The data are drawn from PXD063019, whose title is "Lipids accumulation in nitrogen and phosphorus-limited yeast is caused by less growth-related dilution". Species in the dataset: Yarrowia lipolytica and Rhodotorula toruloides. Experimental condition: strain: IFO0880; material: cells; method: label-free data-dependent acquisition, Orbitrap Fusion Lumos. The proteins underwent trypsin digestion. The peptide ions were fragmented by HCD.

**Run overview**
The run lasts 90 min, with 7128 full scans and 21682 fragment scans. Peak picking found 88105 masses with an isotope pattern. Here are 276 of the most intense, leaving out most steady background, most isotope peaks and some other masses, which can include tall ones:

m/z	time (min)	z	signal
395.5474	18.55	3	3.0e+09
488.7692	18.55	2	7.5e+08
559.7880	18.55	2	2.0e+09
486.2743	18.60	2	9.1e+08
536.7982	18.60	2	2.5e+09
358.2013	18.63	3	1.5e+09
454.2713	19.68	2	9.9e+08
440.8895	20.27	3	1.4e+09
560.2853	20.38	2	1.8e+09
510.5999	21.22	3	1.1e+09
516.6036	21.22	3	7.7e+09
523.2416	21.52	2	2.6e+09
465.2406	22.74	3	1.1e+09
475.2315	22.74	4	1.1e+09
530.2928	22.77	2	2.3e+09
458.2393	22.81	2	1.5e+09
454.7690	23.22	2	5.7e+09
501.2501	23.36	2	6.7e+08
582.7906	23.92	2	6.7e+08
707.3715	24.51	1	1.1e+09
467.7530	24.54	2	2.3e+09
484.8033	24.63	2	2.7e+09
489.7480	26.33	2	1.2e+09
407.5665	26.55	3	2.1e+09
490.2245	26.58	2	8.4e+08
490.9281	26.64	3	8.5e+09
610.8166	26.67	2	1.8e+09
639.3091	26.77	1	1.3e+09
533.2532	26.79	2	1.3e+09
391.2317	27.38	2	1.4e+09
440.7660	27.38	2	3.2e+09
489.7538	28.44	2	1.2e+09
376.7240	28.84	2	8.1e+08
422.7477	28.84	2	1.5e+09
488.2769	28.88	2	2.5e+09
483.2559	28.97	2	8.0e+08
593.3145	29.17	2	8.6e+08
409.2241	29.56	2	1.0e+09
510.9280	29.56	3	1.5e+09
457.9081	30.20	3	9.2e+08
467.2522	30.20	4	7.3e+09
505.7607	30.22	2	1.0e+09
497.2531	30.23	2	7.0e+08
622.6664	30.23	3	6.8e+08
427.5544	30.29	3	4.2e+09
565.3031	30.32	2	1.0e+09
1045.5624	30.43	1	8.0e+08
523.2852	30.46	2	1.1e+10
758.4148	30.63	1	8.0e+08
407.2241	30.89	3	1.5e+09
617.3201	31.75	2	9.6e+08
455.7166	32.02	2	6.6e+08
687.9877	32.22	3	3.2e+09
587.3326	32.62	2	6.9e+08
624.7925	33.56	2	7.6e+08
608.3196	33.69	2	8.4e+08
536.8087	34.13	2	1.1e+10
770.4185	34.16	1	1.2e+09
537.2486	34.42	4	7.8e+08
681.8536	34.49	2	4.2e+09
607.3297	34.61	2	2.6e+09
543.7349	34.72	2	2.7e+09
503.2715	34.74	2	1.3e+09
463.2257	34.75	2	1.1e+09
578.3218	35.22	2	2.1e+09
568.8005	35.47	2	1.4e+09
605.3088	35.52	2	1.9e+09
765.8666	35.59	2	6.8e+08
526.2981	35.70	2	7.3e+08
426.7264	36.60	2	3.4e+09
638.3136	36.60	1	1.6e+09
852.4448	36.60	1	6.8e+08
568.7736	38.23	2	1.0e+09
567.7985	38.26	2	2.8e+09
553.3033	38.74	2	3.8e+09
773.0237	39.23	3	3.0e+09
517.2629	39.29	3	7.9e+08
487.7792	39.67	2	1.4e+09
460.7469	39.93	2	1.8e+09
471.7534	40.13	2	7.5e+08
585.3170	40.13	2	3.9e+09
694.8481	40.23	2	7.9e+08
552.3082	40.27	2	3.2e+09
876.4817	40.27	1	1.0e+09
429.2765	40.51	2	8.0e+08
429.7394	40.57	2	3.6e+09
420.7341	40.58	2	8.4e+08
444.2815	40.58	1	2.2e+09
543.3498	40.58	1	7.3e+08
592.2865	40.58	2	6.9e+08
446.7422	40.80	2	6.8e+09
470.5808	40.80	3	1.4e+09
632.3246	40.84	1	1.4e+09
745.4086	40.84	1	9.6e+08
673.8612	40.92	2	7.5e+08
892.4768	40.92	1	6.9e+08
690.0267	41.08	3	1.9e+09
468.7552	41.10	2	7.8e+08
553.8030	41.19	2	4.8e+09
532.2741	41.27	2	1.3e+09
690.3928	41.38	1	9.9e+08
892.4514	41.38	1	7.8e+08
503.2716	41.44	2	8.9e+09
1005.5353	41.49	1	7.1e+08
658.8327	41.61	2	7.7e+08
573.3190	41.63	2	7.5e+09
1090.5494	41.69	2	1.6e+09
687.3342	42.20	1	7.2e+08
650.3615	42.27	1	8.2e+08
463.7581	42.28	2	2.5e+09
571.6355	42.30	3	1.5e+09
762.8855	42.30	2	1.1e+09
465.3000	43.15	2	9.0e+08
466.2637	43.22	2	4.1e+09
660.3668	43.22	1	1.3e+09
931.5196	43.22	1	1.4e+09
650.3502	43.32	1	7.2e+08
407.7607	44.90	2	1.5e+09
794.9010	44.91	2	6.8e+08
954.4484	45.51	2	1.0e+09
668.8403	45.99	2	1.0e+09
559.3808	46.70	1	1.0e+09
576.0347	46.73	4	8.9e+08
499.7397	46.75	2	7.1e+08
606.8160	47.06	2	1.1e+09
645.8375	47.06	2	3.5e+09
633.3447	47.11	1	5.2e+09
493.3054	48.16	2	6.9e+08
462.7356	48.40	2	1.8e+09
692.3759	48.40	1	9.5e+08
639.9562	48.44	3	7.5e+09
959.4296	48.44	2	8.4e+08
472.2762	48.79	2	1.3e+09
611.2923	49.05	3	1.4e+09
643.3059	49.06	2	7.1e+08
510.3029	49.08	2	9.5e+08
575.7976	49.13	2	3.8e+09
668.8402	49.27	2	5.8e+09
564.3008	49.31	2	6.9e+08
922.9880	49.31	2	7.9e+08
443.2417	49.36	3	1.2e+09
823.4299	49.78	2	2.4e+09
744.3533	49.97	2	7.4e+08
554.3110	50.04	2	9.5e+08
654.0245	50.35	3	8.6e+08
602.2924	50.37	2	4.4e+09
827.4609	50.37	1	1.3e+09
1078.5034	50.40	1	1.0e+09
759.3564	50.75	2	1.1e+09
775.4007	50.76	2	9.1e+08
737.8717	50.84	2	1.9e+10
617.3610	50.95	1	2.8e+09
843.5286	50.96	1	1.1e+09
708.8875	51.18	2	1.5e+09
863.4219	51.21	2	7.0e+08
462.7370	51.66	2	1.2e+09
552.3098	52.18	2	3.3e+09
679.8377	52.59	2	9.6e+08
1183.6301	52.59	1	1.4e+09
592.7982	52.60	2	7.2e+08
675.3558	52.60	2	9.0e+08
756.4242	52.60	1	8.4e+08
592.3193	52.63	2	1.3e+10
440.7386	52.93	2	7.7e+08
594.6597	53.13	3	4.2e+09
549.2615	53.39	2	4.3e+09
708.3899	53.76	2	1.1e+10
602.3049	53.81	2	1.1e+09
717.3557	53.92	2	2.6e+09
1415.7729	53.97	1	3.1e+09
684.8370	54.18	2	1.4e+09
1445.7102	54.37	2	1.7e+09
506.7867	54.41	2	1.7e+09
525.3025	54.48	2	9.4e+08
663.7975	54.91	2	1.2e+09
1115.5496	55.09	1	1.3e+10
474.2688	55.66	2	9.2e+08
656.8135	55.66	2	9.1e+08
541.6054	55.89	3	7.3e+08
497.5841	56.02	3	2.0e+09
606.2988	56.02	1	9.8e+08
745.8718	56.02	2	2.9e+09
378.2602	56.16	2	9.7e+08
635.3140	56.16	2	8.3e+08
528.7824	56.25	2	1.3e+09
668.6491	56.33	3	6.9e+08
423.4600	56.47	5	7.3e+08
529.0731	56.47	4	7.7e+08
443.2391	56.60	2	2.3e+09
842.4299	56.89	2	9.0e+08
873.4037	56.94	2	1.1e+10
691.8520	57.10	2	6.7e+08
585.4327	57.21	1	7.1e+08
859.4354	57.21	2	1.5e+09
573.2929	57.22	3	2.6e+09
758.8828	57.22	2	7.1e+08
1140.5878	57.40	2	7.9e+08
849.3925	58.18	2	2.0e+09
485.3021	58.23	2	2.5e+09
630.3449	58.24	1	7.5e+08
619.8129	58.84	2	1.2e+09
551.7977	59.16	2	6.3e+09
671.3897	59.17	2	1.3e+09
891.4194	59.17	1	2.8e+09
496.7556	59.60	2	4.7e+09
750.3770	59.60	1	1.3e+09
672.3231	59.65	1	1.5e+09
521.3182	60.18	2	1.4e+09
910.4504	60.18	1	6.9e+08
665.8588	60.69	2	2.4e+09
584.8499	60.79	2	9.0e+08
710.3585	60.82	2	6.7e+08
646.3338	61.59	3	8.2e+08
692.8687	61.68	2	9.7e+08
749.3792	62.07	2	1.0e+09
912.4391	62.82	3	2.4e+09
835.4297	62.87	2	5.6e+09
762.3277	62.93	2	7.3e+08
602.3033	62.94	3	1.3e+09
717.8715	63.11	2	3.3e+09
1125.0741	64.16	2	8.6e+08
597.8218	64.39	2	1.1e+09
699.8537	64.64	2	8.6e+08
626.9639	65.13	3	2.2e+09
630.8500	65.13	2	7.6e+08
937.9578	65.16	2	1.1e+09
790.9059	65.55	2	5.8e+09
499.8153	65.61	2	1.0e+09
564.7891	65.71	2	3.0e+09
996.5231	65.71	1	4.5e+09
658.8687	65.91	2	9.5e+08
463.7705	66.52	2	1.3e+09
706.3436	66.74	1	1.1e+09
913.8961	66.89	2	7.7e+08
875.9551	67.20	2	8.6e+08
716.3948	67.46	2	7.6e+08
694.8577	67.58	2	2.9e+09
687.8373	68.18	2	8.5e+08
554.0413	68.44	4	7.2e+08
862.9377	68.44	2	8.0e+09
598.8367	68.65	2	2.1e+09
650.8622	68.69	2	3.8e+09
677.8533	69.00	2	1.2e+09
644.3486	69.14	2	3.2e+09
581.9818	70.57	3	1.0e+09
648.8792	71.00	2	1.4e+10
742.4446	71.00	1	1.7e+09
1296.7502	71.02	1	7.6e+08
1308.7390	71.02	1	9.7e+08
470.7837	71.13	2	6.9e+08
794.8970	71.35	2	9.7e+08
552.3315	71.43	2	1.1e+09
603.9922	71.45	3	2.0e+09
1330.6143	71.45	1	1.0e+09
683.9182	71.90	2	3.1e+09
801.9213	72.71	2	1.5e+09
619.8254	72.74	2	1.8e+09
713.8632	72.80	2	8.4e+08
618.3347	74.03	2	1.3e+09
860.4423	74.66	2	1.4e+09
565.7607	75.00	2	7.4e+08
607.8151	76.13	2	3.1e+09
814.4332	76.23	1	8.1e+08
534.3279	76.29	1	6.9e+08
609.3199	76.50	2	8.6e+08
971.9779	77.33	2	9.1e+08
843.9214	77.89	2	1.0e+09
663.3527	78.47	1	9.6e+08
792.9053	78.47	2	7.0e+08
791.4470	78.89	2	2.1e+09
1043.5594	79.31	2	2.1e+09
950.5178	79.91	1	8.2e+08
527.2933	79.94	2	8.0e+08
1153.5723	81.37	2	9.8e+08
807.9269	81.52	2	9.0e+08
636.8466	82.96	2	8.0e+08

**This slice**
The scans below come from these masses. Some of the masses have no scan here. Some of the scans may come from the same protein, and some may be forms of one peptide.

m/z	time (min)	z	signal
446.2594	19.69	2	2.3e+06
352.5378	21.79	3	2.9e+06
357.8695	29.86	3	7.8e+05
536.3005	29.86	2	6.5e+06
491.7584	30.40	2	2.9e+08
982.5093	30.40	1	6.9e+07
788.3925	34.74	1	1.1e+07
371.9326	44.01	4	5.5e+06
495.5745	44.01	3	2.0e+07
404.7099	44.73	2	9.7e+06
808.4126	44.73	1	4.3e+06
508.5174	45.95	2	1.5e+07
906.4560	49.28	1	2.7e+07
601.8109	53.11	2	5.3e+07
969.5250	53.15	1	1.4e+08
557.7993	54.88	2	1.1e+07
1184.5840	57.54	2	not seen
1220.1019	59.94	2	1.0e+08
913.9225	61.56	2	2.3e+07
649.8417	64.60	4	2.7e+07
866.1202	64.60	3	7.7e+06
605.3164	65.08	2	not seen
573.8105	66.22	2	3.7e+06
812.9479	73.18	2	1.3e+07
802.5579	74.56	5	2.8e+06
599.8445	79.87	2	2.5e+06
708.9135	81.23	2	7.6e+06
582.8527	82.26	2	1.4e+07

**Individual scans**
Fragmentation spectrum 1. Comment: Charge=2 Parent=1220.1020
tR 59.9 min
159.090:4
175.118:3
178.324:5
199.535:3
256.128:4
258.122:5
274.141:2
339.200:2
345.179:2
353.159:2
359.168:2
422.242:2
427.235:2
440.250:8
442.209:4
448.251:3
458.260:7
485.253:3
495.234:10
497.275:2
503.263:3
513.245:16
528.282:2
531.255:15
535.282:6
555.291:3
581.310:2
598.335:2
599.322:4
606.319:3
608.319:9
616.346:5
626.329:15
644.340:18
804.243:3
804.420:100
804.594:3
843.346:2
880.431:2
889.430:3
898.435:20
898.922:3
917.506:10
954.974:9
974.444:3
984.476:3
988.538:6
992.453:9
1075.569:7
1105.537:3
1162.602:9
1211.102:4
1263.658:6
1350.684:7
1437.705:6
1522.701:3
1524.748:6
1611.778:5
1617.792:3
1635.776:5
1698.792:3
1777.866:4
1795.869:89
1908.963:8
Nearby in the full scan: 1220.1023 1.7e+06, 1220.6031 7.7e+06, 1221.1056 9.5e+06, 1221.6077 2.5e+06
Top candidate: AWTTALPSSSSSTSSAIPTASSSVR
Chance of being right: 99%
Runners-up: none
Protein: (2E,6E)-farnesyl diphosphate synthase (FGENESH: predicted gene_1.470, A0A0K3C4P3)
Peak identities:
m/z 159.09: W immonium
m/z 175.12: y_1
m/z 256.13: int. TTA-H2O
m/z 258.12: b_2
m/z 274.14: int. TTA
m/z 359.17: b_3
m/z 442.21: b_4-H2O
m/z 448.25: y_4
m/z 503.26: a_5
m/z 513.25: b_5-H2O
m/z 531.26: b_5
m/z 535.28: y_5
m/z 606.32: y_6
m/z 616.35: a_6
m/z 626.33: b_6-H2O
m/z 644.34: b_6
m/z 804.42: y_8
m/z 889.43: y_19-H2O^2
m/z 898.44: y_19^2
m/z 917.51: y_9
m/z 954.97: y_20^2
m/z 984.48: b_10-H2O
m/z 988.54: y_10
m/z 1075.57: y_11
m/z 1162.60: y_12
m/z 1211.10: precursor-H2O^2
m/z 1263.66: y_13
m/z 1350.68: y_14
m/z 1437.71: y_15
m/z 1522.70: b_16
m/z 1524.75: y_16
m/z 1611.78: y_17
m/z 1617.79: b_17-H2O
m/z 1635.78: b_17
m/z 1698.79: y_18
m/z 1777.87: y_19-H2O
m/z 1795.87: y_19
m/z 1908.96: y_20

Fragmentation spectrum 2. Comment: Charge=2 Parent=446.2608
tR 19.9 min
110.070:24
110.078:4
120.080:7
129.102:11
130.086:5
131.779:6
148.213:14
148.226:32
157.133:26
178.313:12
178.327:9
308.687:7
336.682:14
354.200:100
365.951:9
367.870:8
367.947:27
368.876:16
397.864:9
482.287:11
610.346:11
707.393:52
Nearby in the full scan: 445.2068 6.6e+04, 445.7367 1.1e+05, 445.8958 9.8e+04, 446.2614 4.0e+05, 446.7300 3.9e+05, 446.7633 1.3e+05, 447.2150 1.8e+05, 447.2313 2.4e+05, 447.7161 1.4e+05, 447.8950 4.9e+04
Top candidate: AIPQGHLR
Chance of being right: 75%
Runners-up: none
Protein: 1-phosphatidylinositol 4-kinase (FGENESH: predicted gene_7.54, A0A0K3CFU3), if the peptide is right
Peak identities:
m/z 110.07: H immonium
m/z 157.13: a_2
m/z 354.20: y_6^2
m/z 482.29: y_4
m/z 610.35: y_5
m/z 707.39: y_6

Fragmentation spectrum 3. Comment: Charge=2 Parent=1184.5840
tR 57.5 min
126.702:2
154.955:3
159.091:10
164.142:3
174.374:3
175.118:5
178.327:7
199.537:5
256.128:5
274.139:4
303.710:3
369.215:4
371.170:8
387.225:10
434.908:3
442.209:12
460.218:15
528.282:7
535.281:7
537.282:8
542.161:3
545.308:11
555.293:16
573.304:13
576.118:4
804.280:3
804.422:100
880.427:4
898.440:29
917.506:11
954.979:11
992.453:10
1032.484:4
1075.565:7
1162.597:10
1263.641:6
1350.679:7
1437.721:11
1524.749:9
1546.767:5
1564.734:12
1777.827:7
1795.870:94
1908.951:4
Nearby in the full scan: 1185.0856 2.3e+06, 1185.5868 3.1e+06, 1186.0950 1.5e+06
Against scan 1, this peptide measures about 71.04 Da lighter. Recurring here: scan 1's y_13, y_14, y_15, y_16, y_19, y_19^2, y_20 and y_20^2. Moved by the same mass: scan 1's b_5 to 460.22 (b_4 here), b_6 to 573.30 (b_5 here), b_17 to 1564.73 (b_16 here).
Top candidate: WTTALPSSSSSTSSAIPTASSSVR
Chance of being right: 99%
Runners-up: none
Protein: (2E,6E)-farnesyl diphosphate synthase (FGENESH: predicted gene_1.470, A0A0K3C4P3)
Peak identities:
m/z 159.09: W immonium
m/z 175.12: y_1
m/z 256.13: int. TTA-H2O
m/z 274.14: int. TTA
m/z 369.22: int. ALPS
m/z 371.17: b_3-H2O
m/z 387.23: int. TTAL
m/z 442.21: b_4-H2O
m/z 460.22: b_4
m/z 535.28: y_5
m/z 545.31: a_5
m/z 555.29: b_5-H2O
m/z 573.30: b_5
m/z 804.42: y_8
m/z 898.44: y_19^2
m/z 917.51: y_9
m/z 954.98: y_20^2
m/z 1075.57: y_11
m/z 1162.60: y_12
m/z 1263.64: y_13
m/z 1350.68: y_14
m/z 1437.72: y_15
m/z 1524.75: y_16
m/z 1564.73: b_16
m/z 1795.87: y_19
m/z 1908.95: y_20

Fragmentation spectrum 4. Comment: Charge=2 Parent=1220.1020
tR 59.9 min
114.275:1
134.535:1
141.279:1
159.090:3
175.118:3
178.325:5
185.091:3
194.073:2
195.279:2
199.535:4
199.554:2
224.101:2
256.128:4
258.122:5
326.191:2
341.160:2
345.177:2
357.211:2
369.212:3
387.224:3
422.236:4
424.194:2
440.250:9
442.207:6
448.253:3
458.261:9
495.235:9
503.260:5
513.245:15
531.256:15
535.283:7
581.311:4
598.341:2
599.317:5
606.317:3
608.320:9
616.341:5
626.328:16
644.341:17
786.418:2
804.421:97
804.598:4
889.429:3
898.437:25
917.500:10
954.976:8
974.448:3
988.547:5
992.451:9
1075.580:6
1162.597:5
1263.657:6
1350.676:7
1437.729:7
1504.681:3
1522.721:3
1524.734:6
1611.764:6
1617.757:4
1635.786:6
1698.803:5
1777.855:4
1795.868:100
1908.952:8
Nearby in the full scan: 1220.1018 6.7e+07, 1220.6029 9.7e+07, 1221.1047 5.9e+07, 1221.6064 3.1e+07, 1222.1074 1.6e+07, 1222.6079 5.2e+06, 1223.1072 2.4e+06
Same precursor as scan 1 and at about the same time. Recurring here: that scan's y_15, y_16, y_17, y_18, y_19, y_19^2, y_20 and y_20^2.
Top candidate: AWTTALPSSSSSTSSAIPTASSSVR
Chance of being right: 99%
Runners-up: none
Protein: (2E,6E)-farnesyl diphosphate synthase (FGENESH: predicted gene_1.470, A0A0K3C4P3)
Peak identities:
m/z 159.09: W immonium
m/z 175.12: y_1
m/z 185.09: int. PS
m/z 258.12: b_2
m/z 341.16: b_3-H2O
m/z 369.21: int. ALPS
m/z 387.22: int. TTAL
m/z 442.21: b_4-H2O
m/z 448.25: y_4
m/z 503.26: a_5
m/z 513.25: b_5-H2O
m/z 531.26: b_5
m/z 535.28: y_5
m/z 606.32: y_6
m/z 616.34: a_6
m/z 626.33: b_6-H2O
m/z 644.34: b_6
m/z 786.42: y_8-H2O
m/z 804.42: y_8
m/z 889.43: y_19-H2O^2
m/z 898.44: y_19^2
m/z 917.50: y_9
m/z 954.98: y_20^2
m/z 988.55: y_10
m/z 1075.58: y_11
m/z 1162.60: y_12
m/z 1263.66: y_13
m/z 1350.68: y_14
m/z 1437.73: y_15
m/z 1504.68: b_16-H2O
m/z 1522.72: b_16
m/z 1524.73: y_16
m/z 1611.76: y_17
m/z 1617.76: b_17-H2O
m/z 1635.79: b_17
m/z 1698.80: y_18
m/z 1777.86: y_19-H2O
m/z 1795.87: y_19
m/z 1908.95: y_20

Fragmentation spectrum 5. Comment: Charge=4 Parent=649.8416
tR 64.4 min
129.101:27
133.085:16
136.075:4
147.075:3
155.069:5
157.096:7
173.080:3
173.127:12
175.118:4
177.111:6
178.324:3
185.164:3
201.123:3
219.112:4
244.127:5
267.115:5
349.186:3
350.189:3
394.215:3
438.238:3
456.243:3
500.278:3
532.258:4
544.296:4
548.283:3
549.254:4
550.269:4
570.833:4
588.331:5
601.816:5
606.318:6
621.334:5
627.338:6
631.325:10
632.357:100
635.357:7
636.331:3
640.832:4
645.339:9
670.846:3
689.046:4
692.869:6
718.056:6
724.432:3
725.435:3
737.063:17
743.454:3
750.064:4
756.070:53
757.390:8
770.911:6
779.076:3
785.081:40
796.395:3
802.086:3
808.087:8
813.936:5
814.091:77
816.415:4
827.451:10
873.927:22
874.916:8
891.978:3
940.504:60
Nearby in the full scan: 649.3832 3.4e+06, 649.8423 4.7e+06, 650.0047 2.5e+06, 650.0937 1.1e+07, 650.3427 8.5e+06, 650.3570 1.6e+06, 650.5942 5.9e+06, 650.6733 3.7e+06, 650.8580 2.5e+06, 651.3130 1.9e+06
Top candidate: GVSSGGSGKPGVLEDETQLPAWLRR
Chance of being right: 99%
Runners-up: none
Protein: Uncharacterized protein (FGENESH: predicted gene_5.373, A0A0K3CEH5)
Peak identities:
m/z 129.10: a_2
m/z 157.10: b_2
m/z 175.12: y_1
m/z 244.13: b_3
m/z 570.83: y_9^2
m/z 627.34: y_16^3
m/z 635.36: y_10^2
m/z 645.34: precursor-H2O^4
m/z 689.05: y_18^3
m/z 692.87: y_11^2
m/z 718.06: y_19^3
m/z 737.06: y_20^3
m/z 756.07: y_21^3
m/z 757.39: y_12^2
m/z 785.08: y_22^3
m/z 796.40: b_10-H2O
m/z 808.09: b_24^3
m/z 813.94: y_13^2
m/z 814.09: y_23^3
m/z 891.98: y_15^2
m/z 940.50: y_16^2

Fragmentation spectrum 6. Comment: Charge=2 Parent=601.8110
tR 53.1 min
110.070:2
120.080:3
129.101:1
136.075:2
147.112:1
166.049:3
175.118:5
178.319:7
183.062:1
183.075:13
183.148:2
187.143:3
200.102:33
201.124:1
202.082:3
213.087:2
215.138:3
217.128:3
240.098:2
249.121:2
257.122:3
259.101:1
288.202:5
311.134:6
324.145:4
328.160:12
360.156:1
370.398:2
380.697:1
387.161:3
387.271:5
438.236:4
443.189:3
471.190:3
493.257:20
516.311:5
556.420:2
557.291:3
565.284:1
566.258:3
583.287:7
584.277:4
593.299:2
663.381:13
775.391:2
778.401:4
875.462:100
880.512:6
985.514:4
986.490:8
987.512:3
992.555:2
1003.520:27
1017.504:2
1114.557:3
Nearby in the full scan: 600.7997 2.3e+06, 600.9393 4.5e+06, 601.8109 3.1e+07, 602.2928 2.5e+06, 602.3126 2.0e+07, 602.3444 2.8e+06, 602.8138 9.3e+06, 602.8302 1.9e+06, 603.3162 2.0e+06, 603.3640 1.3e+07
Top candidate: AQQPDFEVLR
Chance of being right: 99%
Runners-up: none
Protein: 1-phosphatidylinositol 4-kinase (FGENESH: predicted gene_7.54, A0A0K3CFU3)
Peak identities:
m/z 120.08: F immonium
m/z 175.12: y_1
m/z 183.08: b_2-NH3
m/z 200.10: b_2
m/z 213.09: int. PD
m/z 257.12: int. QQ
m/z 288.20: y_2
m/z 311.13: b_3-NH3
m/z 328.16: b_3
m/z 360.16: int. PDF
m/z 380.70: y_6-H2O^2
m/z 387.27: y_3
m/z 438.24: y_7^2
m/z 493.26: y_8-H2O^2
m/z 516.31: y_4
m/z 557.29: y_9-H2O^2
m/z 593.30: precursor-NH3^2
m/z 663.38: y_5
m/z 778.40: y_6
m/z 875.46: y_7
m/z 985.51: y_8-H2O
m/z 986.49: y_8-NH3
m/z 1003.52: y_8
m/z 1114.56: y_9-NH3

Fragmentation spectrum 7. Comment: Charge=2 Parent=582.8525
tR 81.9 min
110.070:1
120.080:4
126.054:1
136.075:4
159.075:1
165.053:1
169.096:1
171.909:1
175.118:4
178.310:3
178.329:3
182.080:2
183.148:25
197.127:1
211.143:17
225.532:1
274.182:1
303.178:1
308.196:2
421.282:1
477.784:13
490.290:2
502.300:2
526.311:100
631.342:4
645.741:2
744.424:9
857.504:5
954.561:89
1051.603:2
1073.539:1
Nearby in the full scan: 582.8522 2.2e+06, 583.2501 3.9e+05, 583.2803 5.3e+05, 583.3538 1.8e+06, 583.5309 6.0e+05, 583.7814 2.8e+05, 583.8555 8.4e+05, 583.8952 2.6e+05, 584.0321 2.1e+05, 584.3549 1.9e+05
Top candidate: LPPLLEEVVR
Chance of being right: 99%
Runners-up: none
Protein: 1-phosphatidylinositol 4-kinase (FGENESH: predicted gene_7.54, A0A0K3CFU3)
Peak identities:
m/z 175.12: y_1
m/z 183.15: a_2
m/z 211.14: b_2
m/z 274.18: y_2
m/z 308.20: b_3
m/z 421.28: b_4
m/z 477.78: y_8^2
m/z 502.30: y_4
m/z 526.31: y_9^2
m/z 631.34: y_5
m/z 744.42: y_6
m/z 857.50: y_7
m/z 954.56: y_8
m/z 1051.60: y_9

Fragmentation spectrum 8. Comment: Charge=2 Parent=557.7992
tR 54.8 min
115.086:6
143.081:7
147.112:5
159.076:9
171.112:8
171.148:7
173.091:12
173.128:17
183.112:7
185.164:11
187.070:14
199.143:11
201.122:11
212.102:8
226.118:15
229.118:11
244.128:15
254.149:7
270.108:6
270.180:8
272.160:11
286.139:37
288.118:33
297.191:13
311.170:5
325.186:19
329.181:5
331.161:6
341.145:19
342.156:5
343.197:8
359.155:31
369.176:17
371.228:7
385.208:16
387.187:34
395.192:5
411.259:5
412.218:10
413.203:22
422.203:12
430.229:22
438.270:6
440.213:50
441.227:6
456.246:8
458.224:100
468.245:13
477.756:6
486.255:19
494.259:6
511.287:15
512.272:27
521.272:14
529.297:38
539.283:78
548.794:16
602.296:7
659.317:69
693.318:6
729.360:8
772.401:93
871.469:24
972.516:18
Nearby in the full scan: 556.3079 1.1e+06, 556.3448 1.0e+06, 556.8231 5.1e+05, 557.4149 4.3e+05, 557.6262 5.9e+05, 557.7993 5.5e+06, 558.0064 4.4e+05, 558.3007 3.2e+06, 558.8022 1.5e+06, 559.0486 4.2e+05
Top candidate: AATVLGGC[Nethylmaleimide]GIK
Chance of being right: 99%
Runners-up: none
Protein: (2E,6E)-farnesyl diphosphate synthase (FGENESH: predicted gene_1.470, A0A0K3C4P3)
Peak identities:
m/z 115.09: a_2
m/z 143.08: b_2
m/z 147.11: y_1
m/z 226.12: b_3-H2O
m/z 244.13: b_3
m/z 254.15: int. ATV-H2O
m/z 270.18: int. VLG
m/z 272.16: int. ATV
m/z 325.19: b_4-H2O
m/z 343.20: b_4
m/z 371.23: int. TVLG
m/z 438.27: b_5-H2O
m/z 477.76: y_9-H2O^2
m/z 548.79: precursor-H2O^2
m/z 602.30: y_5
m/z 659.32: y_6
m/z 772.40: y_7
m/z 871.47: y_8
m/z 972.52: y_9

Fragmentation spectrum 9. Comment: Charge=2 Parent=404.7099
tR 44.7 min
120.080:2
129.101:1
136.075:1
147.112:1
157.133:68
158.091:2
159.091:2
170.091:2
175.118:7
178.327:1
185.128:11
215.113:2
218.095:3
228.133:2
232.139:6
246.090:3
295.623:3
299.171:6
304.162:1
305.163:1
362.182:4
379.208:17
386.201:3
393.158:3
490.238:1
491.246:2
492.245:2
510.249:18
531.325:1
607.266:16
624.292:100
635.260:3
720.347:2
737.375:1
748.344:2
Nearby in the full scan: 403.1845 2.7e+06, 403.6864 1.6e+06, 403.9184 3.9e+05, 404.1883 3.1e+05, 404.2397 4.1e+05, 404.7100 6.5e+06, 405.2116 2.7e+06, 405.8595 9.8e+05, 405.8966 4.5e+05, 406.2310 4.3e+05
Top candidate: AINMFGR
Chance of being right: 99%
Runners-up: none
Protein: Alpha/Beta hydrolase fold (FGENESH: predicted gene_15.133, A0A0K3CUN3)
Peak identities:
m/z 120.08: F immonium
m/z 157.13: a_2
m/z 158.09: y_1-NH3
m/z 175.12: y_1
m/z 185.13: b_2
m/z 215.11: y_2-NH3
m/z 218.10: int. NM-CO
m/z 228.13: int. IN
m/z 232.14: y_2
m/z 246.09: int. NM
m/z 299.17: b_3
m/z 362.18: y_3-NH3
m/z 379.21: y_3
m/z 393.16: int. NMF
m/z 510.25: y_4
m/z 607.27: y_5-NH3
m/z 624.29: y_5
m/z 720.35: y_6-NH3
m/z 737.38: y_6

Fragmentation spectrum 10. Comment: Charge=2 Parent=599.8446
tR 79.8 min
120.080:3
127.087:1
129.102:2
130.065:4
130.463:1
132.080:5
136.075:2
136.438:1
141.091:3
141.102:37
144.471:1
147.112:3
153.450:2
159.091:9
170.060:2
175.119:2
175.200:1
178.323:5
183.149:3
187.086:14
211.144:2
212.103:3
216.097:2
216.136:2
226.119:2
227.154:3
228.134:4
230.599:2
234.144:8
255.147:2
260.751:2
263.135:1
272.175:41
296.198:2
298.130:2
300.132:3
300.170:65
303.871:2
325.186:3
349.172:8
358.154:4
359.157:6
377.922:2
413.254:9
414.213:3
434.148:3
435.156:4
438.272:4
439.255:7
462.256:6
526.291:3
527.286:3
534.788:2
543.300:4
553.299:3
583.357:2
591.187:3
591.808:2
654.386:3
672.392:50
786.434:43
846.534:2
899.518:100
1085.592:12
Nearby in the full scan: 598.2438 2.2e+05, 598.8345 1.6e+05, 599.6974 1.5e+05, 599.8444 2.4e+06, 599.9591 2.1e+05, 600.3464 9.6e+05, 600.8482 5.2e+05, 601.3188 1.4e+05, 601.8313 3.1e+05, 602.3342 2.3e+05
Top candidate: LWLNPLLDSK
Chance of being right: 99%
Runners-up: none
Protein: 1-phosphatidylinositol 4-kinase (FGENESH: predicted gene_7.54, A0A0K3CFU3)
Peak identities:
m/z 129.10: y_1-H2O
m/z 147.11: y_1
m/z 159.09: W immonium
m/z 183.15: int. PL-CO
m/z 211.14: int. PL
m/z 212.10: int. NP
m/z 216.14: y_2-H2O
m/z 228.13: int. LN
m/z 234.14: y_2
m/z 272.18: a_2
m/z 300.17: b_2
m/z 325.19: int. LNP
m/z 349.17: y_3
m/z 413.25: b_3
m/z 414.21: int. WLN
m/z 438.27: int. LNPL
m/z 439.26: int. PLLD
m/z 462.26: y_4
m/z 534.79: y_9-NH3^2
m/z 543.30: y_9^2
m/z 654.39: y_6-H2O
m/z 672.39: y_6
m/z 786.43: y_7
m/z 899.52: y_8
m/z 1085.59: y_9

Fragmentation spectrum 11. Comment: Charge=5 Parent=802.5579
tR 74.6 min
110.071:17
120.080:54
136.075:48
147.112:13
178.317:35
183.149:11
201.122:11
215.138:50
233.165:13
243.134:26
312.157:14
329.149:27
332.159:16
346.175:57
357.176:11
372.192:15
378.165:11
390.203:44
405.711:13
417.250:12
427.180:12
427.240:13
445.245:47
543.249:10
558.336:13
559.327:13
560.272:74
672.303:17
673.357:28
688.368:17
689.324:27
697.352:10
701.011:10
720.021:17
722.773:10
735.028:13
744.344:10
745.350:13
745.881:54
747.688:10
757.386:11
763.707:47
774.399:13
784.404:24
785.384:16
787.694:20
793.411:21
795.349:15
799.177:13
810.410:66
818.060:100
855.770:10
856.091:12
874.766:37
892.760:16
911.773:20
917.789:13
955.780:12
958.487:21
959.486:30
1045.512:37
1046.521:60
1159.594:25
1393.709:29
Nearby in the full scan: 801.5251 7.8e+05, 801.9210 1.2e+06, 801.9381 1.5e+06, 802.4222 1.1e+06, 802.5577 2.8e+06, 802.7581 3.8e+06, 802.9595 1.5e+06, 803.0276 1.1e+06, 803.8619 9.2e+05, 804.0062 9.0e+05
Top candidate: no peptide assigned

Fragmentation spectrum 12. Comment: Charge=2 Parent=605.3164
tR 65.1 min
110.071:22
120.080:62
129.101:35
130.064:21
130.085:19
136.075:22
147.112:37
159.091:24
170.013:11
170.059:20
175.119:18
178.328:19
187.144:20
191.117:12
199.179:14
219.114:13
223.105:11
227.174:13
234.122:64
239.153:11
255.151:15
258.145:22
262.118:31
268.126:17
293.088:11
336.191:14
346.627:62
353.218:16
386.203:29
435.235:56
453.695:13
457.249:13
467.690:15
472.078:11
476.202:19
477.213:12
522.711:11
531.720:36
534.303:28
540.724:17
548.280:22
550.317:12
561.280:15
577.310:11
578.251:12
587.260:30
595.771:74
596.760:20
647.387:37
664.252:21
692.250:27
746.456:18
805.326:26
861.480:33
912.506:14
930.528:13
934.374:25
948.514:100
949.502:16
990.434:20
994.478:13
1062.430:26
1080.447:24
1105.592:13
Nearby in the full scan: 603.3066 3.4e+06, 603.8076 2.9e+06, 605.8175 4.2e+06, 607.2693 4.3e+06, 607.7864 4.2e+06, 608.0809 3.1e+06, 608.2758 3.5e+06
Top candidate: NFSDVLVPYR
Chance of being right: 99%
Runners-up: none
Protein: Uncharacterized protein (AAT19DRAFT_12313, A0A2T0AFX5)
Peak identities:
m/z 120.08: F immonium
m/z 136.08: Y immonium
m/z 175.12: y_1
m/z 234.12: a_2
m/z 262.12: b_2
m/z 435.24: y_3
m/z 534.30: y_4
m/z 647.39: y_5
m/z 746.46: y_6
m/z 861.48: y_7
m/z 948.51: y_8

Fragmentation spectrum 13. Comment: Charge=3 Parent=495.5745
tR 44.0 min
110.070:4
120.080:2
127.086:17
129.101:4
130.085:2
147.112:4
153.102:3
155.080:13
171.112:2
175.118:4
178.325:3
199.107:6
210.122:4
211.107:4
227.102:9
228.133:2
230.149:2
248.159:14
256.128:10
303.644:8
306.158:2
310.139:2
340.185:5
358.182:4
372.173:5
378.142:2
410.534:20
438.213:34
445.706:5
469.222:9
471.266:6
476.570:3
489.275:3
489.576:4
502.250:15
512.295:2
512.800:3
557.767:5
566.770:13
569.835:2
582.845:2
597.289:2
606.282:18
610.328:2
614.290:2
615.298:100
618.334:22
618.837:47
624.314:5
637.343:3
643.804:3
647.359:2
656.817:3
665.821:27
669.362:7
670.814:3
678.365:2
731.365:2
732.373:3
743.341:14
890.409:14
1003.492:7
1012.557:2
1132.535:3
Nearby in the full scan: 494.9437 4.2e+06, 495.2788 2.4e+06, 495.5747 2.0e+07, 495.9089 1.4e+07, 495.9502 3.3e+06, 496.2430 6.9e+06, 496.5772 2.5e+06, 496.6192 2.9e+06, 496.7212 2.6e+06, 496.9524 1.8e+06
Top candidate: GPTPEIFHHYMR
Chance of being right: 99%
Runners-up: none
Protein: (2E,6E)-farnesyl diphosphate synthase (FGENESH: predicted gene_1.470, A0A0K3C4P3)
Peak identities:
m/z 110.07: H immonium
m/z 120.08: F immonium
m/z 127.09: a_2
m/z 155.08: b_2
m/z 171.11: int. PT-CO
m/z 175.12: y_1
m/z 199.11: int. PT
m/z 227.10: int. PE
m/z 228.13: a_3
m/z 256.13: b_3
m/z 303.64: y_4^2
m/z 306.16: y_2
m/z 340.19: int. PEI
m/z 372.17: y_5^2
m/z 410.53: y_9^3
m/z 445.71: y_6^2
m/z 469.22: y_3
m/z 476.57: y_11^3
m/z 489.58: precursor-H2O^3
m/z 502.25: y_7^2
m/z 557.77: y_8-H2O^2
m/z 566.77: y_8^2
m/z 606.28: y_4
m/z 615.30: y_9^2
m/z 624.31: int. PEIFH
m/z 656.82: y_10-H2O^2
m/z 665.82: y_10^2
m/z 743.34: y_5
m/z 890.41: y_6
m/z 1003.49: y_7
m/z 1132.54: y_8

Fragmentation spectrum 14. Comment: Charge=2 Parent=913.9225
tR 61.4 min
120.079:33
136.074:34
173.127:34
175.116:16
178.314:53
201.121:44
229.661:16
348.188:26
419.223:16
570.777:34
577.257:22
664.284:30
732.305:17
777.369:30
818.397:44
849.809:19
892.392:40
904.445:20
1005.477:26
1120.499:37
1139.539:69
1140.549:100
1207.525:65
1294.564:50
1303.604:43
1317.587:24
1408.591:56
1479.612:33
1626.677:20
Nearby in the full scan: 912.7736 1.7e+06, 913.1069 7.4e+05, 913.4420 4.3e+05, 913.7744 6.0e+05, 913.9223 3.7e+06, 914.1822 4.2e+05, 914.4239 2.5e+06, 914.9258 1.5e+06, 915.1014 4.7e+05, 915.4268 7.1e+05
Top candidate: SIFANSSDLDLSSEEGR
Chance of being right: 99%
Runners-up: none
Protein: 1-phosphatidylinositol 4-kinase (FGENESH: predicted gene_7.54, A0A0K3CFU3)
Peak identities:
m/z 120.08: F immonium
m/z 173.13: a_2
m/z 175.12: y_1
m/z 201.12: b_2
m/z 348.19: b_3
m/z 419.22: b_4
m/z 577.26: y_5
m/z 664.28: y_6
m/z 777.37: y_7
m/z 892.39: y_8
m/z 1005.48: y_9
m/z 1120.50: y_10
m/z 1207.53: y_11
m/z 1294.56: y_12
m/z 1408.59: y_13
m/z 1626.68: y_15

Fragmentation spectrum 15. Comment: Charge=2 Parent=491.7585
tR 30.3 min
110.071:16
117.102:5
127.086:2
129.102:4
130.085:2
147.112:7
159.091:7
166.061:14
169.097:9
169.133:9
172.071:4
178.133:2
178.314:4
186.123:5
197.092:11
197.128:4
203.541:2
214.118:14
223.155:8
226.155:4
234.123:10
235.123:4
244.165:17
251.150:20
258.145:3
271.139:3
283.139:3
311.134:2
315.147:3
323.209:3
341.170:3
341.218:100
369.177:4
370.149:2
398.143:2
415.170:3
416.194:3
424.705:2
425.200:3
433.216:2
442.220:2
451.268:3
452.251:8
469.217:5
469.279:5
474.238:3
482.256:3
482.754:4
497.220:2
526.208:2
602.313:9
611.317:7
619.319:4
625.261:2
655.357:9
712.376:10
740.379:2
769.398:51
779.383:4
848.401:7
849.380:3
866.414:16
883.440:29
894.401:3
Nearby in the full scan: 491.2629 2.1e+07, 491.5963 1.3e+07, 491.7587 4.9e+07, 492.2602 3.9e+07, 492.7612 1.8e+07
Top candidate: VNGGWQPPK
Chance of being right: 99%
Runners-up: none
Protein: Large ribosomal subunit protein mL59 domain-containing protein (FGENESH: predicted gene_1.215, A0A0K3C462)
Peak identities:
m/z 129.10: y_1-H2O
m/z 130.09: y_1-NH3
m/z 147.11: y_1
m/z 159.09: W immonium
m/z 172.07: int. NG
m/z 186.12: a_2
m/z 197.09: b_2-NH3
m/z 214.12: b_2
m/z 226.16: y_2-H2O
m/z 244.17: y_2
m/z 271.14: b_3
m/z 311.13: b_4-NH3
m/z 315.15: int. WQ
m/z 323.21: y_3-H2O
m/z 341.22: y_3
m/z 415.17: int. NGGW
m/z 442.22: y_8^2
m/z 451.27: y_4-H2O
m/z 452.25: y_4-NH3
m/z 469.22: int. GWQP
m/z 469.28: y_4
m/z 482.75: precursor-H2O^2
m/z 655.36: y_5
m/z 712.38: y_6
m/z 769.40: y_7
m/z 866.41: y_8-NH3
m/z 883.44: y_8

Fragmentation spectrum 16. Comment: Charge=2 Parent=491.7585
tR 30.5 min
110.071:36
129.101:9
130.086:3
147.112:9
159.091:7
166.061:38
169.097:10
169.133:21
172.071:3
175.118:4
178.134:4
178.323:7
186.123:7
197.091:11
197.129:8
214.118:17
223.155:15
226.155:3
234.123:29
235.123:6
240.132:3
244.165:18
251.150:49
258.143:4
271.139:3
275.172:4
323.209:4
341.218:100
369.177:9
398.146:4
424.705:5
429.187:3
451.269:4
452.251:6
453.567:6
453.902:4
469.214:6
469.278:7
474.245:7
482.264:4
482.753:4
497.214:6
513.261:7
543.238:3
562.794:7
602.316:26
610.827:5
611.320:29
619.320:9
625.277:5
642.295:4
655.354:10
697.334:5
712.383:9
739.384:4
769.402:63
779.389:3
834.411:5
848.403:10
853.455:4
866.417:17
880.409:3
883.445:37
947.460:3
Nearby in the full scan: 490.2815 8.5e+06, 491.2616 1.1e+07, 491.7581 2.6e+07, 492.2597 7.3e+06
The same precursor as scan 15 and at about the same time. Recurring here: scan 15's y_1, y_2, y_3, y_4, y_5, y_6, y_7 and y_8.
Top candidate: VNGGWQPPK
Chance of being right: 99%
Runners-up: none
Protein: Large ribosomal subunit protein mL59 domain-containing protein (FGENESH: predicted gene_1.215, A0A0K3C462)
Peak identities:
m/z 129.10: y_1-H2O
m/z 130.09: y_1-NH3
m/z 147.11: y_1
m/z 159.09: W immonium
m/z 172.07: int. NG
m/z 186.12: a_2
m/z 197.09: b_2-NH3
m/z 214.12: b_2
m/z 226.16: y_2-H2O
m/z 244.17: y_2
m/z 271.14: b_3
m/z 323.21: y_3-H2O
m/z 341.22: y_3
m/z 429.19: int. GGWQ
m/z 451.27: y_4-H2O
m/z 452.25: y_4-NH3
m/z 469.28: y_4
m/z 482.75: precursor-H2O^2
m/z 497.21: b_5-NH3
m/z 625.28: b_6-NH3
m/z 642.30: b_6
m/z 655.35: y_5
m/z 712.38: y_6
m/z 769.40: y_7
m/z 866.42: y_8-NH3
m/z 883.45: y_8

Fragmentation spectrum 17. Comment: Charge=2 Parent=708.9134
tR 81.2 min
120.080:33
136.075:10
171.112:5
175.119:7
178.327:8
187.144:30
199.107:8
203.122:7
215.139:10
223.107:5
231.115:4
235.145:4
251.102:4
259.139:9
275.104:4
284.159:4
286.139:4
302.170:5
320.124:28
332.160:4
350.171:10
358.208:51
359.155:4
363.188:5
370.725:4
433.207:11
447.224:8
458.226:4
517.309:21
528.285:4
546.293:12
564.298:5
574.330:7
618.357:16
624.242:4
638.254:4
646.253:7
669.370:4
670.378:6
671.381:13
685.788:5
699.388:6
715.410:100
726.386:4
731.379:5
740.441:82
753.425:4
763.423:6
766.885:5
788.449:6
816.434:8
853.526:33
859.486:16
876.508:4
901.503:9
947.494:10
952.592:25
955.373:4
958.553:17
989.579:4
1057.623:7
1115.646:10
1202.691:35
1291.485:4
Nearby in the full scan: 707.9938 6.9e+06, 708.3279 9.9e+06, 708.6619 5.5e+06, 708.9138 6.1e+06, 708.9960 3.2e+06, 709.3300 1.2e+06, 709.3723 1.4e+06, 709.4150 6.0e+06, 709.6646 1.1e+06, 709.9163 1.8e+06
Top candidate: TISYVLPALNGLR
Chance of being right: 99%
Runners-up: none
Protein: 1-phosphatidylinositol 4-kinase (FGENESH: predicted gene_7.54, A0A0K3CFU3)
Peak identities:
m/z 136.08: Y immonium
m/z 175.12: y_1
m/z 187.14: a_2
m/z 215.14: b_2
m/z 284.16: b_3-H2O
m/z 302.17: b_3
m/z 332.16: int. SYV-H2O
m/z 350.17: int. SYV
m/z 370.73: y_7^2
m/z 447.22: b_4-H2O
m/z 546.29: b_5-H2O
m/z 564.30: b_5
m/z 740.44: y_7
m/z 853.53: y_8
m/z 952.59: y_9
m/z 958.55: b_9
m/z 1115.65: y_10
m/z 1202.69: y_11
Probable second peptide in the scan: ATGEVVAVNVISEK (2+, m/z 708.39): b_4 359.16, y_3 363.19, b_5 458.23, y_7 788.45, y_8 859.49, y_10 1057.62

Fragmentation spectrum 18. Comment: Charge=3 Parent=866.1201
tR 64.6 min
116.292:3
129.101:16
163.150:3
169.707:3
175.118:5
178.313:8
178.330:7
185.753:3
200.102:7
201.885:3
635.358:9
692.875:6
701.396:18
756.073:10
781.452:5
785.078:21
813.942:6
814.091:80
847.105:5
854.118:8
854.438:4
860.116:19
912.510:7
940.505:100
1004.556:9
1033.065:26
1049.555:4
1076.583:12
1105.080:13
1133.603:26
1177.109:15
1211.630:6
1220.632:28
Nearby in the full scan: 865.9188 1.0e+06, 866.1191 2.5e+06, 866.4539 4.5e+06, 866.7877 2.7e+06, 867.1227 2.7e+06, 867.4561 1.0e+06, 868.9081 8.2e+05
Same neutral mass as scan 5, at another charge and at about the same time. The peaks in common include scan 5's y_1, y_10^2, y_11^2, y_13^2, y_16^2, y_22^3 and y_23^3.
Top candidate: GVSSGGSGKPGVLEDETQLPAWLRR
Chance of being right: 99%
Runners-up: none
Protein: Uncharacterized protein (FGENESH: predicted gene_5.373, A0A0K3CEH5)
Peak identities:
m/z 129.10: a_2
m/z 175.12: y_1
m/z 635.36: y_10^2
m/z 692.88: y_11^2
m/z 781.45: y_6-NH3
m/z 785.08: y_22^3
m/z 813.94: y_13^2
m/z 814.09: y_23^3
m/z 860.12: precursor-H2O^3
m/z 940.51: y_16^2
m/z 1004.56: y_17^2
m/z 1033.07: y_18^2
m/z 1076.58: y_19^2
m/z 1105.08: y_20^2
m/z 1133.60: y_21^2
m/z 1177.11: y_22^2
m/z 1211.63: b_24^2
m/z 1220.63: y_23^2

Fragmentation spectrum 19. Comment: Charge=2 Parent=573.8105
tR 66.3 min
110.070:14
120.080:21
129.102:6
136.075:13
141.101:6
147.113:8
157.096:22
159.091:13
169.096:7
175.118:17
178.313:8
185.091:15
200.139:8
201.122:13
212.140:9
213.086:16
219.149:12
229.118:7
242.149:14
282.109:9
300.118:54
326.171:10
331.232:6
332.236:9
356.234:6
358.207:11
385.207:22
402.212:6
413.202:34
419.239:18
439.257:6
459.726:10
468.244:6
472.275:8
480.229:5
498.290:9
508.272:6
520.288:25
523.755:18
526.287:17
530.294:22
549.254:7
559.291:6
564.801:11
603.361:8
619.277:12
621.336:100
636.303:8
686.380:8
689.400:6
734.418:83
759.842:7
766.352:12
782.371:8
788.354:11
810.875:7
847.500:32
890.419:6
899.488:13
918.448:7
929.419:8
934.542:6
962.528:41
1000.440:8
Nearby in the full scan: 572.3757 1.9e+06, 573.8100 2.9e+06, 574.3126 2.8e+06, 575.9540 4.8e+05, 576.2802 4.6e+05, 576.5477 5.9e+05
Top candidate: SPDLLTTPFR
Chance of being right: 99%
Runners-up: none
Protein: Large ribosomal subunit protein mL59 domain-containing protein (FGENESH: predicted gene_1.215, A0A0K3C462)
Peak identities:
m/z 120.08: F immonium
m/z 157.10: a_2
m/z 175.12: y_1
m/z 185.09: b_2
m/z 201.12: int. DL-CO
m/z 213.09: int. PD
m/z 229.12: int. DL
m/z 282.11: b_3-H2O
m/z 300.12: b_3
m/z 326.17: int. PDL
m/z 385.21: a_4
m/z 402.21: y_3-NH3
m/z 413.20: b_4
m/z 419.24: y_3
m/z 439.26: int. PDLL
m/z 498.29: a_5
m/z 508.27: b_5-H2O
m/z 520.29: y_4
m/z 526.29: b_5
m/z 530.29: y_9^2
m/z 564.80: precursor-H2O^2
m/z 621.34: y_5
m/z 734.42: y_6
m/z 847.50: y_7
m/z 962.53: y_8

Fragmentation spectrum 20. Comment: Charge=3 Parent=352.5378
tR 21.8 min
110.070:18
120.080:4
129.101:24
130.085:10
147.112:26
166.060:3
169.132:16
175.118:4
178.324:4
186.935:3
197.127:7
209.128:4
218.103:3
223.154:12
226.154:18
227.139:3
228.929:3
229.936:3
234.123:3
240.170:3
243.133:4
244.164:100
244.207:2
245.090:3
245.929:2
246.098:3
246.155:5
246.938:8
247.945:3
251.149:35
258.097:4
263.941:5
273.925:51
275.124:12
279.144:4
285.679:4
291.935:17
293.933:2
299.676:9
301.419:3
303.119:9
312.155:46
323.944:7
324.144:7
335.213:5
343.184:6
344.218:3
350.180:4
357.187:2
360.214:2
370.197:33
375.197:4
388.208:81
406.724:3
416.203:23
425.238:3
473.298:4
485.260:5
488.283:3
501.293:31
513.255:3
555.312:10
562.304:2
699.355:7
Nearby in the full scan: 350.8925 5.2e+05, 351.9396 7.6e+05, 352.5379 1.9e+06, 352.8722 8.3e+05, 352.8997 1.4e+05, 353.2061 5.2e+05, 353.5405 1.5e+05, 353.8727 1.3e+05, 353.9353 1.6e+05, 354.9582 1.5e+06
Top candidate: IHHIPVDPK
Chance of being right: 99%
Runners-up: none
Protein: sphinganine-1-phosphate aldolase (AAT19DRAFT_11925, A0A2T0AES9)
Peak identities:
m/z 110.07: H immonium
m/z 129.10: y_1-H2O
m/z 130.09: y_1-NH3
m/z 147.11: y_1
m/z 169.13: int. PV-CO
m/z 197.13: int. PV
m/z 223.15: a_2
m/z 226.15: y_2-H2O
m/z 227.14: y_2-NH3
m/z 244.16: y_2
m/z 251.15: b_2
m/z 275.12: int. HH
m/z 299.68: b_5^2
m/z 312.16: int. PVD
m/z 360.21: a_3
m/z 370.20: b_3-H2O
m/z 388.21: b_3
m/z 406.72: b_7^2
m/z 425.24: int. IPVD
m/z 473.30: a_4
m/z 485.26: int. HHIP
m/z 501.29: b_4
m/z 555.31: y_5

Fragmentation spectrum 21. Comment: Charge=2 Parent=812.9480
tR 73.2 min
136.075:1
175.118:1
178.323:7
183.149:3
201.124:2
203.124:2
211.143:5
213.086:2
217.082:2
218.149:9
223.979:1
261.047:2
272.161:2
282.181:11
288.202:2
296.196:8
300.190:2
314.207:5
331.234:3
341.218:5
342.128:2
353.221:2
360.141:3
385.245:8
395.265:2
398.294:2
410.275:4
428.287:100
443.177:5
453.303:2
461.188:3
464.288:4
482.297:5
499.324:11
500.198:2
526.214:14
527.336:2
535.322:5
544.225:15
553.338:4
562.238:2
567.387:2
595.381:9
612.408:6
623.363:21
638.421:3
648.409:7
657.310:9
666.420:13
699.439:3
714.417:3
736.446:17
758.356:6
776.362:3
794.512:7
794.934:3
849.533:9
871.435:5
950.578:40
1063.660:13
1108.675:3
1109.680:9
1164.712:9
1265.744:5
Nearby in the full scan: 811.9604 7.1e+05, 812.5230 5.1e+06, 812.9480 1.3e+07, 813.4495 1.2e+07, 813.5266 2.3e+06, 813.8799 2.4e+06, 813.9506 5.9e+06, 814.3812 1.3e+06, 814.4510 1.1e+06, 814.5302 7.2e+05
Top candidate: [Acetyl]-TSETTITILPTHLR
Chance of being right: 99%
Runners-up: none
Protein: BY PROTMAP: gi|647400760|emb|CDR46505.1| RHTO0S12e05248g1_1 [Rhodosporidium toruloides] (FGENESH: predicted gene_14.49, A0A0K3CNR7)
Peak identities:
m/z 175.12: y_1
m/z 213.09: b_2-H2O
m/z 288.20: y_2
m/z 342.13: b_3-H2O
m/z 360.14: b_3
m/z 443.18: b_4-H2O
m/z 461.19: b_4
m/z 544.23: b_5-H2O
m/z 562.24: b_5
m/z 623.36: y_5
m/z 657.31: b_6-H2O
m/z 736.45: y_6
m/z 758.36: b_7-H2O
m/z 776.36: b_7
m/z 849.53: y_7
m/z 871.44: b_8-H2O
m/z 950.58: y_8
m/z 1063.66: y_9
m/z 1164.71: y_10
m/z 1265.74: y_11

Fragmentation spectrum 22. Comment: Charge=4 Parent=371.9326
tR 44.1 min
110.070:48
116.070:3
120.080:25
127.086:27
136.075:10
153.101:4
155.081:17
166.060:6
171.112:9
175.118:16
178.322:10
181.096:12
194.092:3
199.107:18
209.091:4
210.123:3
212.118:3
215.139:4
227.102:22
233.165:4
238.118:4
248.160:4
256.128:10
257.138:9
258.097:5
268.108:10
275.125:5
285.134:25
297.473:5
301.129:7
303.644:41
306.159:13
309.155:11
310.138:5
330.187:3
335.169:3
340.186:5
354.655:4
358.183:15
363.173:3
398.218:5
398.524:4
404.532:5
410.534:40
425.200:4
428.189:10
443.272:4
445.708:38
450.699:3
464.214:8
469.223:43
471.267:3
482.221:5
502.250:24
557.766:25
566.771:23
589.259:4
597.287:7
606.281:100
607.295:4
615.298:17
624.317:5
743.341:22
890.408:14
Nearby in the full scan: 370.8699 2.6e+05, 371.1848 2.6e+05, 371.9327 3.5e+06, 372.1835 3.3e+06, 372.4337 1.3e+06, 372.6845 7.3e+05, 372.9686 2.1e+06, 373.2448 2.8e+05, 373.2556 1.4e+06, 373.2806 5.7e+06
Same neutral mass as scan 13, at another charge and at about the same time. The peaks in common include that scan's y_4^2, y_5, y_6, y_6^2, y_7^2, y_8^2, y_9^2 and y_9^3.
Top candidate: GPTPEIFHHYMR
Chance of being right: 99%
Runners-up: none
Protein: (2E,6E)-farnesyl diphosphate synthase (FGENESH: predicted gene_1.470, A0A0K3C4P3)
Peak identities:
m/z 110.07: H immonium
m/z 120.08: F immonium
m/z 127.09: a_2
m/z 136.08: Y immonium
m/z 155.08: b_2
m/z 171.11: int. PT-CO
m/z 175.12: y_1
m/z 181.10: int. PT-H2O
m/z 199.11: int. PT
m/z 209.09: int. PE-H2O
m/z 227.10: int. PE
m/z 238.12: b_3-H2O
m/z 256.13: b_3
m/z 257.14: int. FH-CO
m/z 275.13: int. HH
m/z 285.13: int. FH
m/z 297.47: y_6^3
m/z 301.13: int. HY
m/z 303.64: y_4^2
m/z 306.16: y_2
m/z 335.17: y_7^3
m/z 340.19: int. PEI
m/z 398.22: int. IFH
m/z 410.53: y_9^3
m/z 425.20: int. PTPE
m/z 445.71: y_6^2
m/z 464.21: b_5-H2O
m/z 469.22: y_3
m/z 482.22: b_5
m/z 502.25: y_7^2
m/z 557.77: y_8-H2O^2
m/z 566.77: y_8^2
m/z 589.26: y_4-NH3
m/z 606.28: y_4
m/z 615.30: y_9^2
m/z 624.32: int. PEIFH
m/z 743.34: y_5
m/z 890.41: y_6

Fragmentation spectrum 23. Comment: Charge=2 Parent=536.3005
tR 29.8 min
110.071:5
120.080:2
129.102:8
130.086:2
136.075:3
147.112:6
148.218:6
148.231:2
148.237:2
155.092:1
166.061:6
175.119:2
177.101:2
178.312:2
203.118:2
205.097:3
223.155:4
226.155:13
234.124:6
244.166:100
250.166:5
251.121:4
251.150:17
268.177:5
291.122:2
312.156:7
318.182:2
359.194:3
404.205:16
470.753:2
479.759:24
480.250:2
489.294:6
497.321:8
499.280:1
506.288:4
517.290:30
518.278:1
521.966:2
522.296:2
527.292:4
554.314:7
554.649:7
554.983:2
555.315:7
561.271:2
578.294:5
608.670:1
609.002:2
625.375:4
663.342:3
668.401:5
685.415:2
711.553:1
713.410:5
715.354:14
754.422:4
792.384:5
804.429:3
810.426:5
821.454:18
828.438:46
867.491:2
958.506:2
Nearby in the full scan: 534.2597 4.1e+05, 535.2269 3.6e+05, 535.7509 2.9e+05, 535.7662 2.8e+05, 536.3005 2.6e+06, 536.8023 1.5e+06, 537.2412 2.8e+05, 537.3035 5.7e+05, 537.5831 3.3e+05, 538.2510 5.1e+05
Against scan 20, this peptide measures about 15.99 Da heavier. Recurring here: that scan's b_2, y_1, y_2 and y_5. Shifted by that mass: scan 20's b_3 to 404.21, b_4 to 517.29.
Top candidate: IHH[Oxidation]IPVDPK
Chance of being right: 90%
Runners-up: none
Protein: sphinganine-1-phosphate aldolase (AAT19DRAFT_11925, A0A2T0AES9)
Peak identities:
m/z 110.07: H immonium
m/z 129.10: y_1-H2O
m/z 130.09: y_1-NH3
m/z 147.11: y_1
m/z 223.16: a_2
m/z 226.16: y_2-H2O
m/z 244.17: y_2
m/z 251.15: b_2
m/z 291.12: int. HH[Oxidation]
m/z 312.16: int. PVD
m/z 359.19: y_3
m/z 404.21: b_3
m/z 470.75: y_8-H2O^2
m/z 479.76: y_8^2
m/z 489.29: a_4
m/z 499.28: b_4-H2O
m/z 517.29: b_4
m/z 527.29: precursor-H2O^2
m/z 555.32: y_5
m/z 668.40: y_6
m/z 685.42: a_6
m/z 713.41: b_6
m/z 804.43: y_7-NH3
m/z 810.43: b_7-H2O
m/z 821.45: y_7
m/z 828.44: b_7
m/z 958.51: y_8

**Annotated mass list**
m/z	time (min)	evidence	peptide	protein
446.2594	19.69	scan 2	AIPQGHLR (uncertain)	1-phosphatidylinositol 4-kinase (A0A0K3CFU3), if the peptide is right
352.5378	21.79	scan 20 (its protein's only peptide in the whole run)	IHHIPVDPK	sphinganine-1-phosphate aldolase (A0A2T0AES9) (rests on one peptide)
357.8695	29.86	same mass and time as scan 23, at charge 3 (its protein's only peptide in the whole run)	IHH[Oxidation]IPVDPK	sphinganine-1-phosphate aldolase (A0A2T0AES9) (rests on one peptide)
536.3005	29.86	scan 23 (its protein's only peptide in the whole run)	IHH[Oxidation]IPVDPK	sphinganine-1-phosphate aldolase (A0A2T0AES9) (rests on one peptide)
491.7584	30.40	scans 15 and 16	VNGGWQPPK	Large ribosomal subunit protein mL59 domain-containing protein (A0A0K3C462)
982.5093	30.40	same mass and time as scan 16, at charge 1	VNGGWQPPK	Large ribosomal subunit protein mL59 domain-containing protein (A0A0K3C462)
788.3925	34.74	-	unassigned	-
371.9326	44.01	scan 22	GPTPEIFHHYMR	(2E,6E)-farnesyl diphosphate synthase (A0A0K3C4P3)
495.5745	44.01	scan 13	GPTPEIFHHYMR	(2E,6E)-farnesyl diphosphate synthase (A0A0K3C4P3)
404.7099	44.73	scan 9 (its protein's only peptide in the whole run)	AINMFGR	Alpha/Beta hydrolase fold (A0A0K3CUN3) (rests on one peptide)
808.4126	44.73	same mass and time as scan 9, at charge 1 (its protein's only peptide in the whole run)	AINMFGR	Alpha/Beta hydrolase fold (A0A0K3CUN3) (rests on one peptide)
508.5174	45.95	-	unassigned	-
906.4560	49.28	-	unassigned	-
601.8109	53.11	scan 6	AQQPDFEVLR	1-phosphatidylinositol 4-kinase (A0A0K3CFU3)
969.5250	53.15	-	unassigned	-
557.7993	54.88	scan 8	AATVLGGC[Nethylmaleimide]GIK	(2E,6E)-farnesyl diphosphate synthase (A0A0K3C4P3)
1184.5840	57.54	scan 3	WTTALPSSSSSTSSAIPTASSSVR	(2E,6E)-farnesyl diphosphate synthase (A0A0K3C4P3)
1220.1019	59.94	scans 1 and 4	AWTTALPSSSSSTSSAIPTASSSVR	(2E,6E)-farnesyl diphosphate synthase (A0A0K3C4P3)
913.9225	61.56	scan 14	SIFANSSDLDLSSEEGR	1-phosphatidylinositol 4-kinase (A0A0K3CFU3)
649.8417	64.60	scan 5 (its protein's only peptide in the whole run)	GVSSGGSGKPGVLEDETQLPAWLRR	Uncharacterized protein (A0A0K3CEH5) (rests on one peptide)
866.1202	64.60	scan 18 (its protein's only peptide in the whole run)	GVSSGGSGKPGVLEDETQLPAWLRR	Uncharacterized protein (A0A0K3CEH5) (rests on one peptide)
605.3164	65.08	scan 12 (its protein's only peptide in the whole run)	NFSDVLVPYR	Uncharacterized protein (A0A2T0AFX5) (rests on one peptide)
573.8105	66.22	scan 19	SPDLLTTPFR	Large ribosomal subunit protein mL59 domain-containing protein (A0A0K3C462)
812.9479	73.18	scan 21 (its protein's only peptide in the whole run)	[Acetyl]-TSETTITILPTHLR	BY PROTMAP: gi|647400760|emb|CDR46505.1| RHTO0S12e05248g1_1 [Rhodosporidium toruloides] (A0A0K3CNR7) (rests on one peptide)
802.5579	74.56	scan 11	unassigned	-
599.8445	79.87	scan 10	LWLNPLLDSK	1-phosphatidylinositol 4-kinase (A0A0K3CFU3)
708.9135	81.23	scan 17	TISYVLPALNGLR	1-phosphatidylinositol 4-kinase (A0A0K3CFU3)
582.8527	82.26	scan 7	LPPLLEEVVR	1-phosphatidylinositol 4-kinase (A0A0K3CFU3)

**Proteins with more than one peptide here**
- Scans 1, 3, 4, 8, 13 and 22: 4 peptides of (2E,6E)-farnesyl diphosphate synthase (FGENESH: predicted gene_1.470, A0A0K3C4P3). These scans cover residues 51-75, 338-349 and 365-375 of its 512 residues.
- Scans 6, 7, 10, 14 and 17: 5 peptides of 1-phosphatidylinositol 4-kinase (FGENESH: predicted gene_7.54, A0A0K3CFU3). These scans cover residues 169-181, 213-229, 1046-1055, 1318-1327 and 1366-1375 of its 1907 residues. Scan 2 may belong here too.
- Scans 15, 16 and 19: 2 peptides of Large ribosomal subunit protein mL59 domain-containing protein (FGENESH: predicted gene_1.215, A0A0K3C462). These scans cover residues 32-41 and 53-61 of its 183 residues.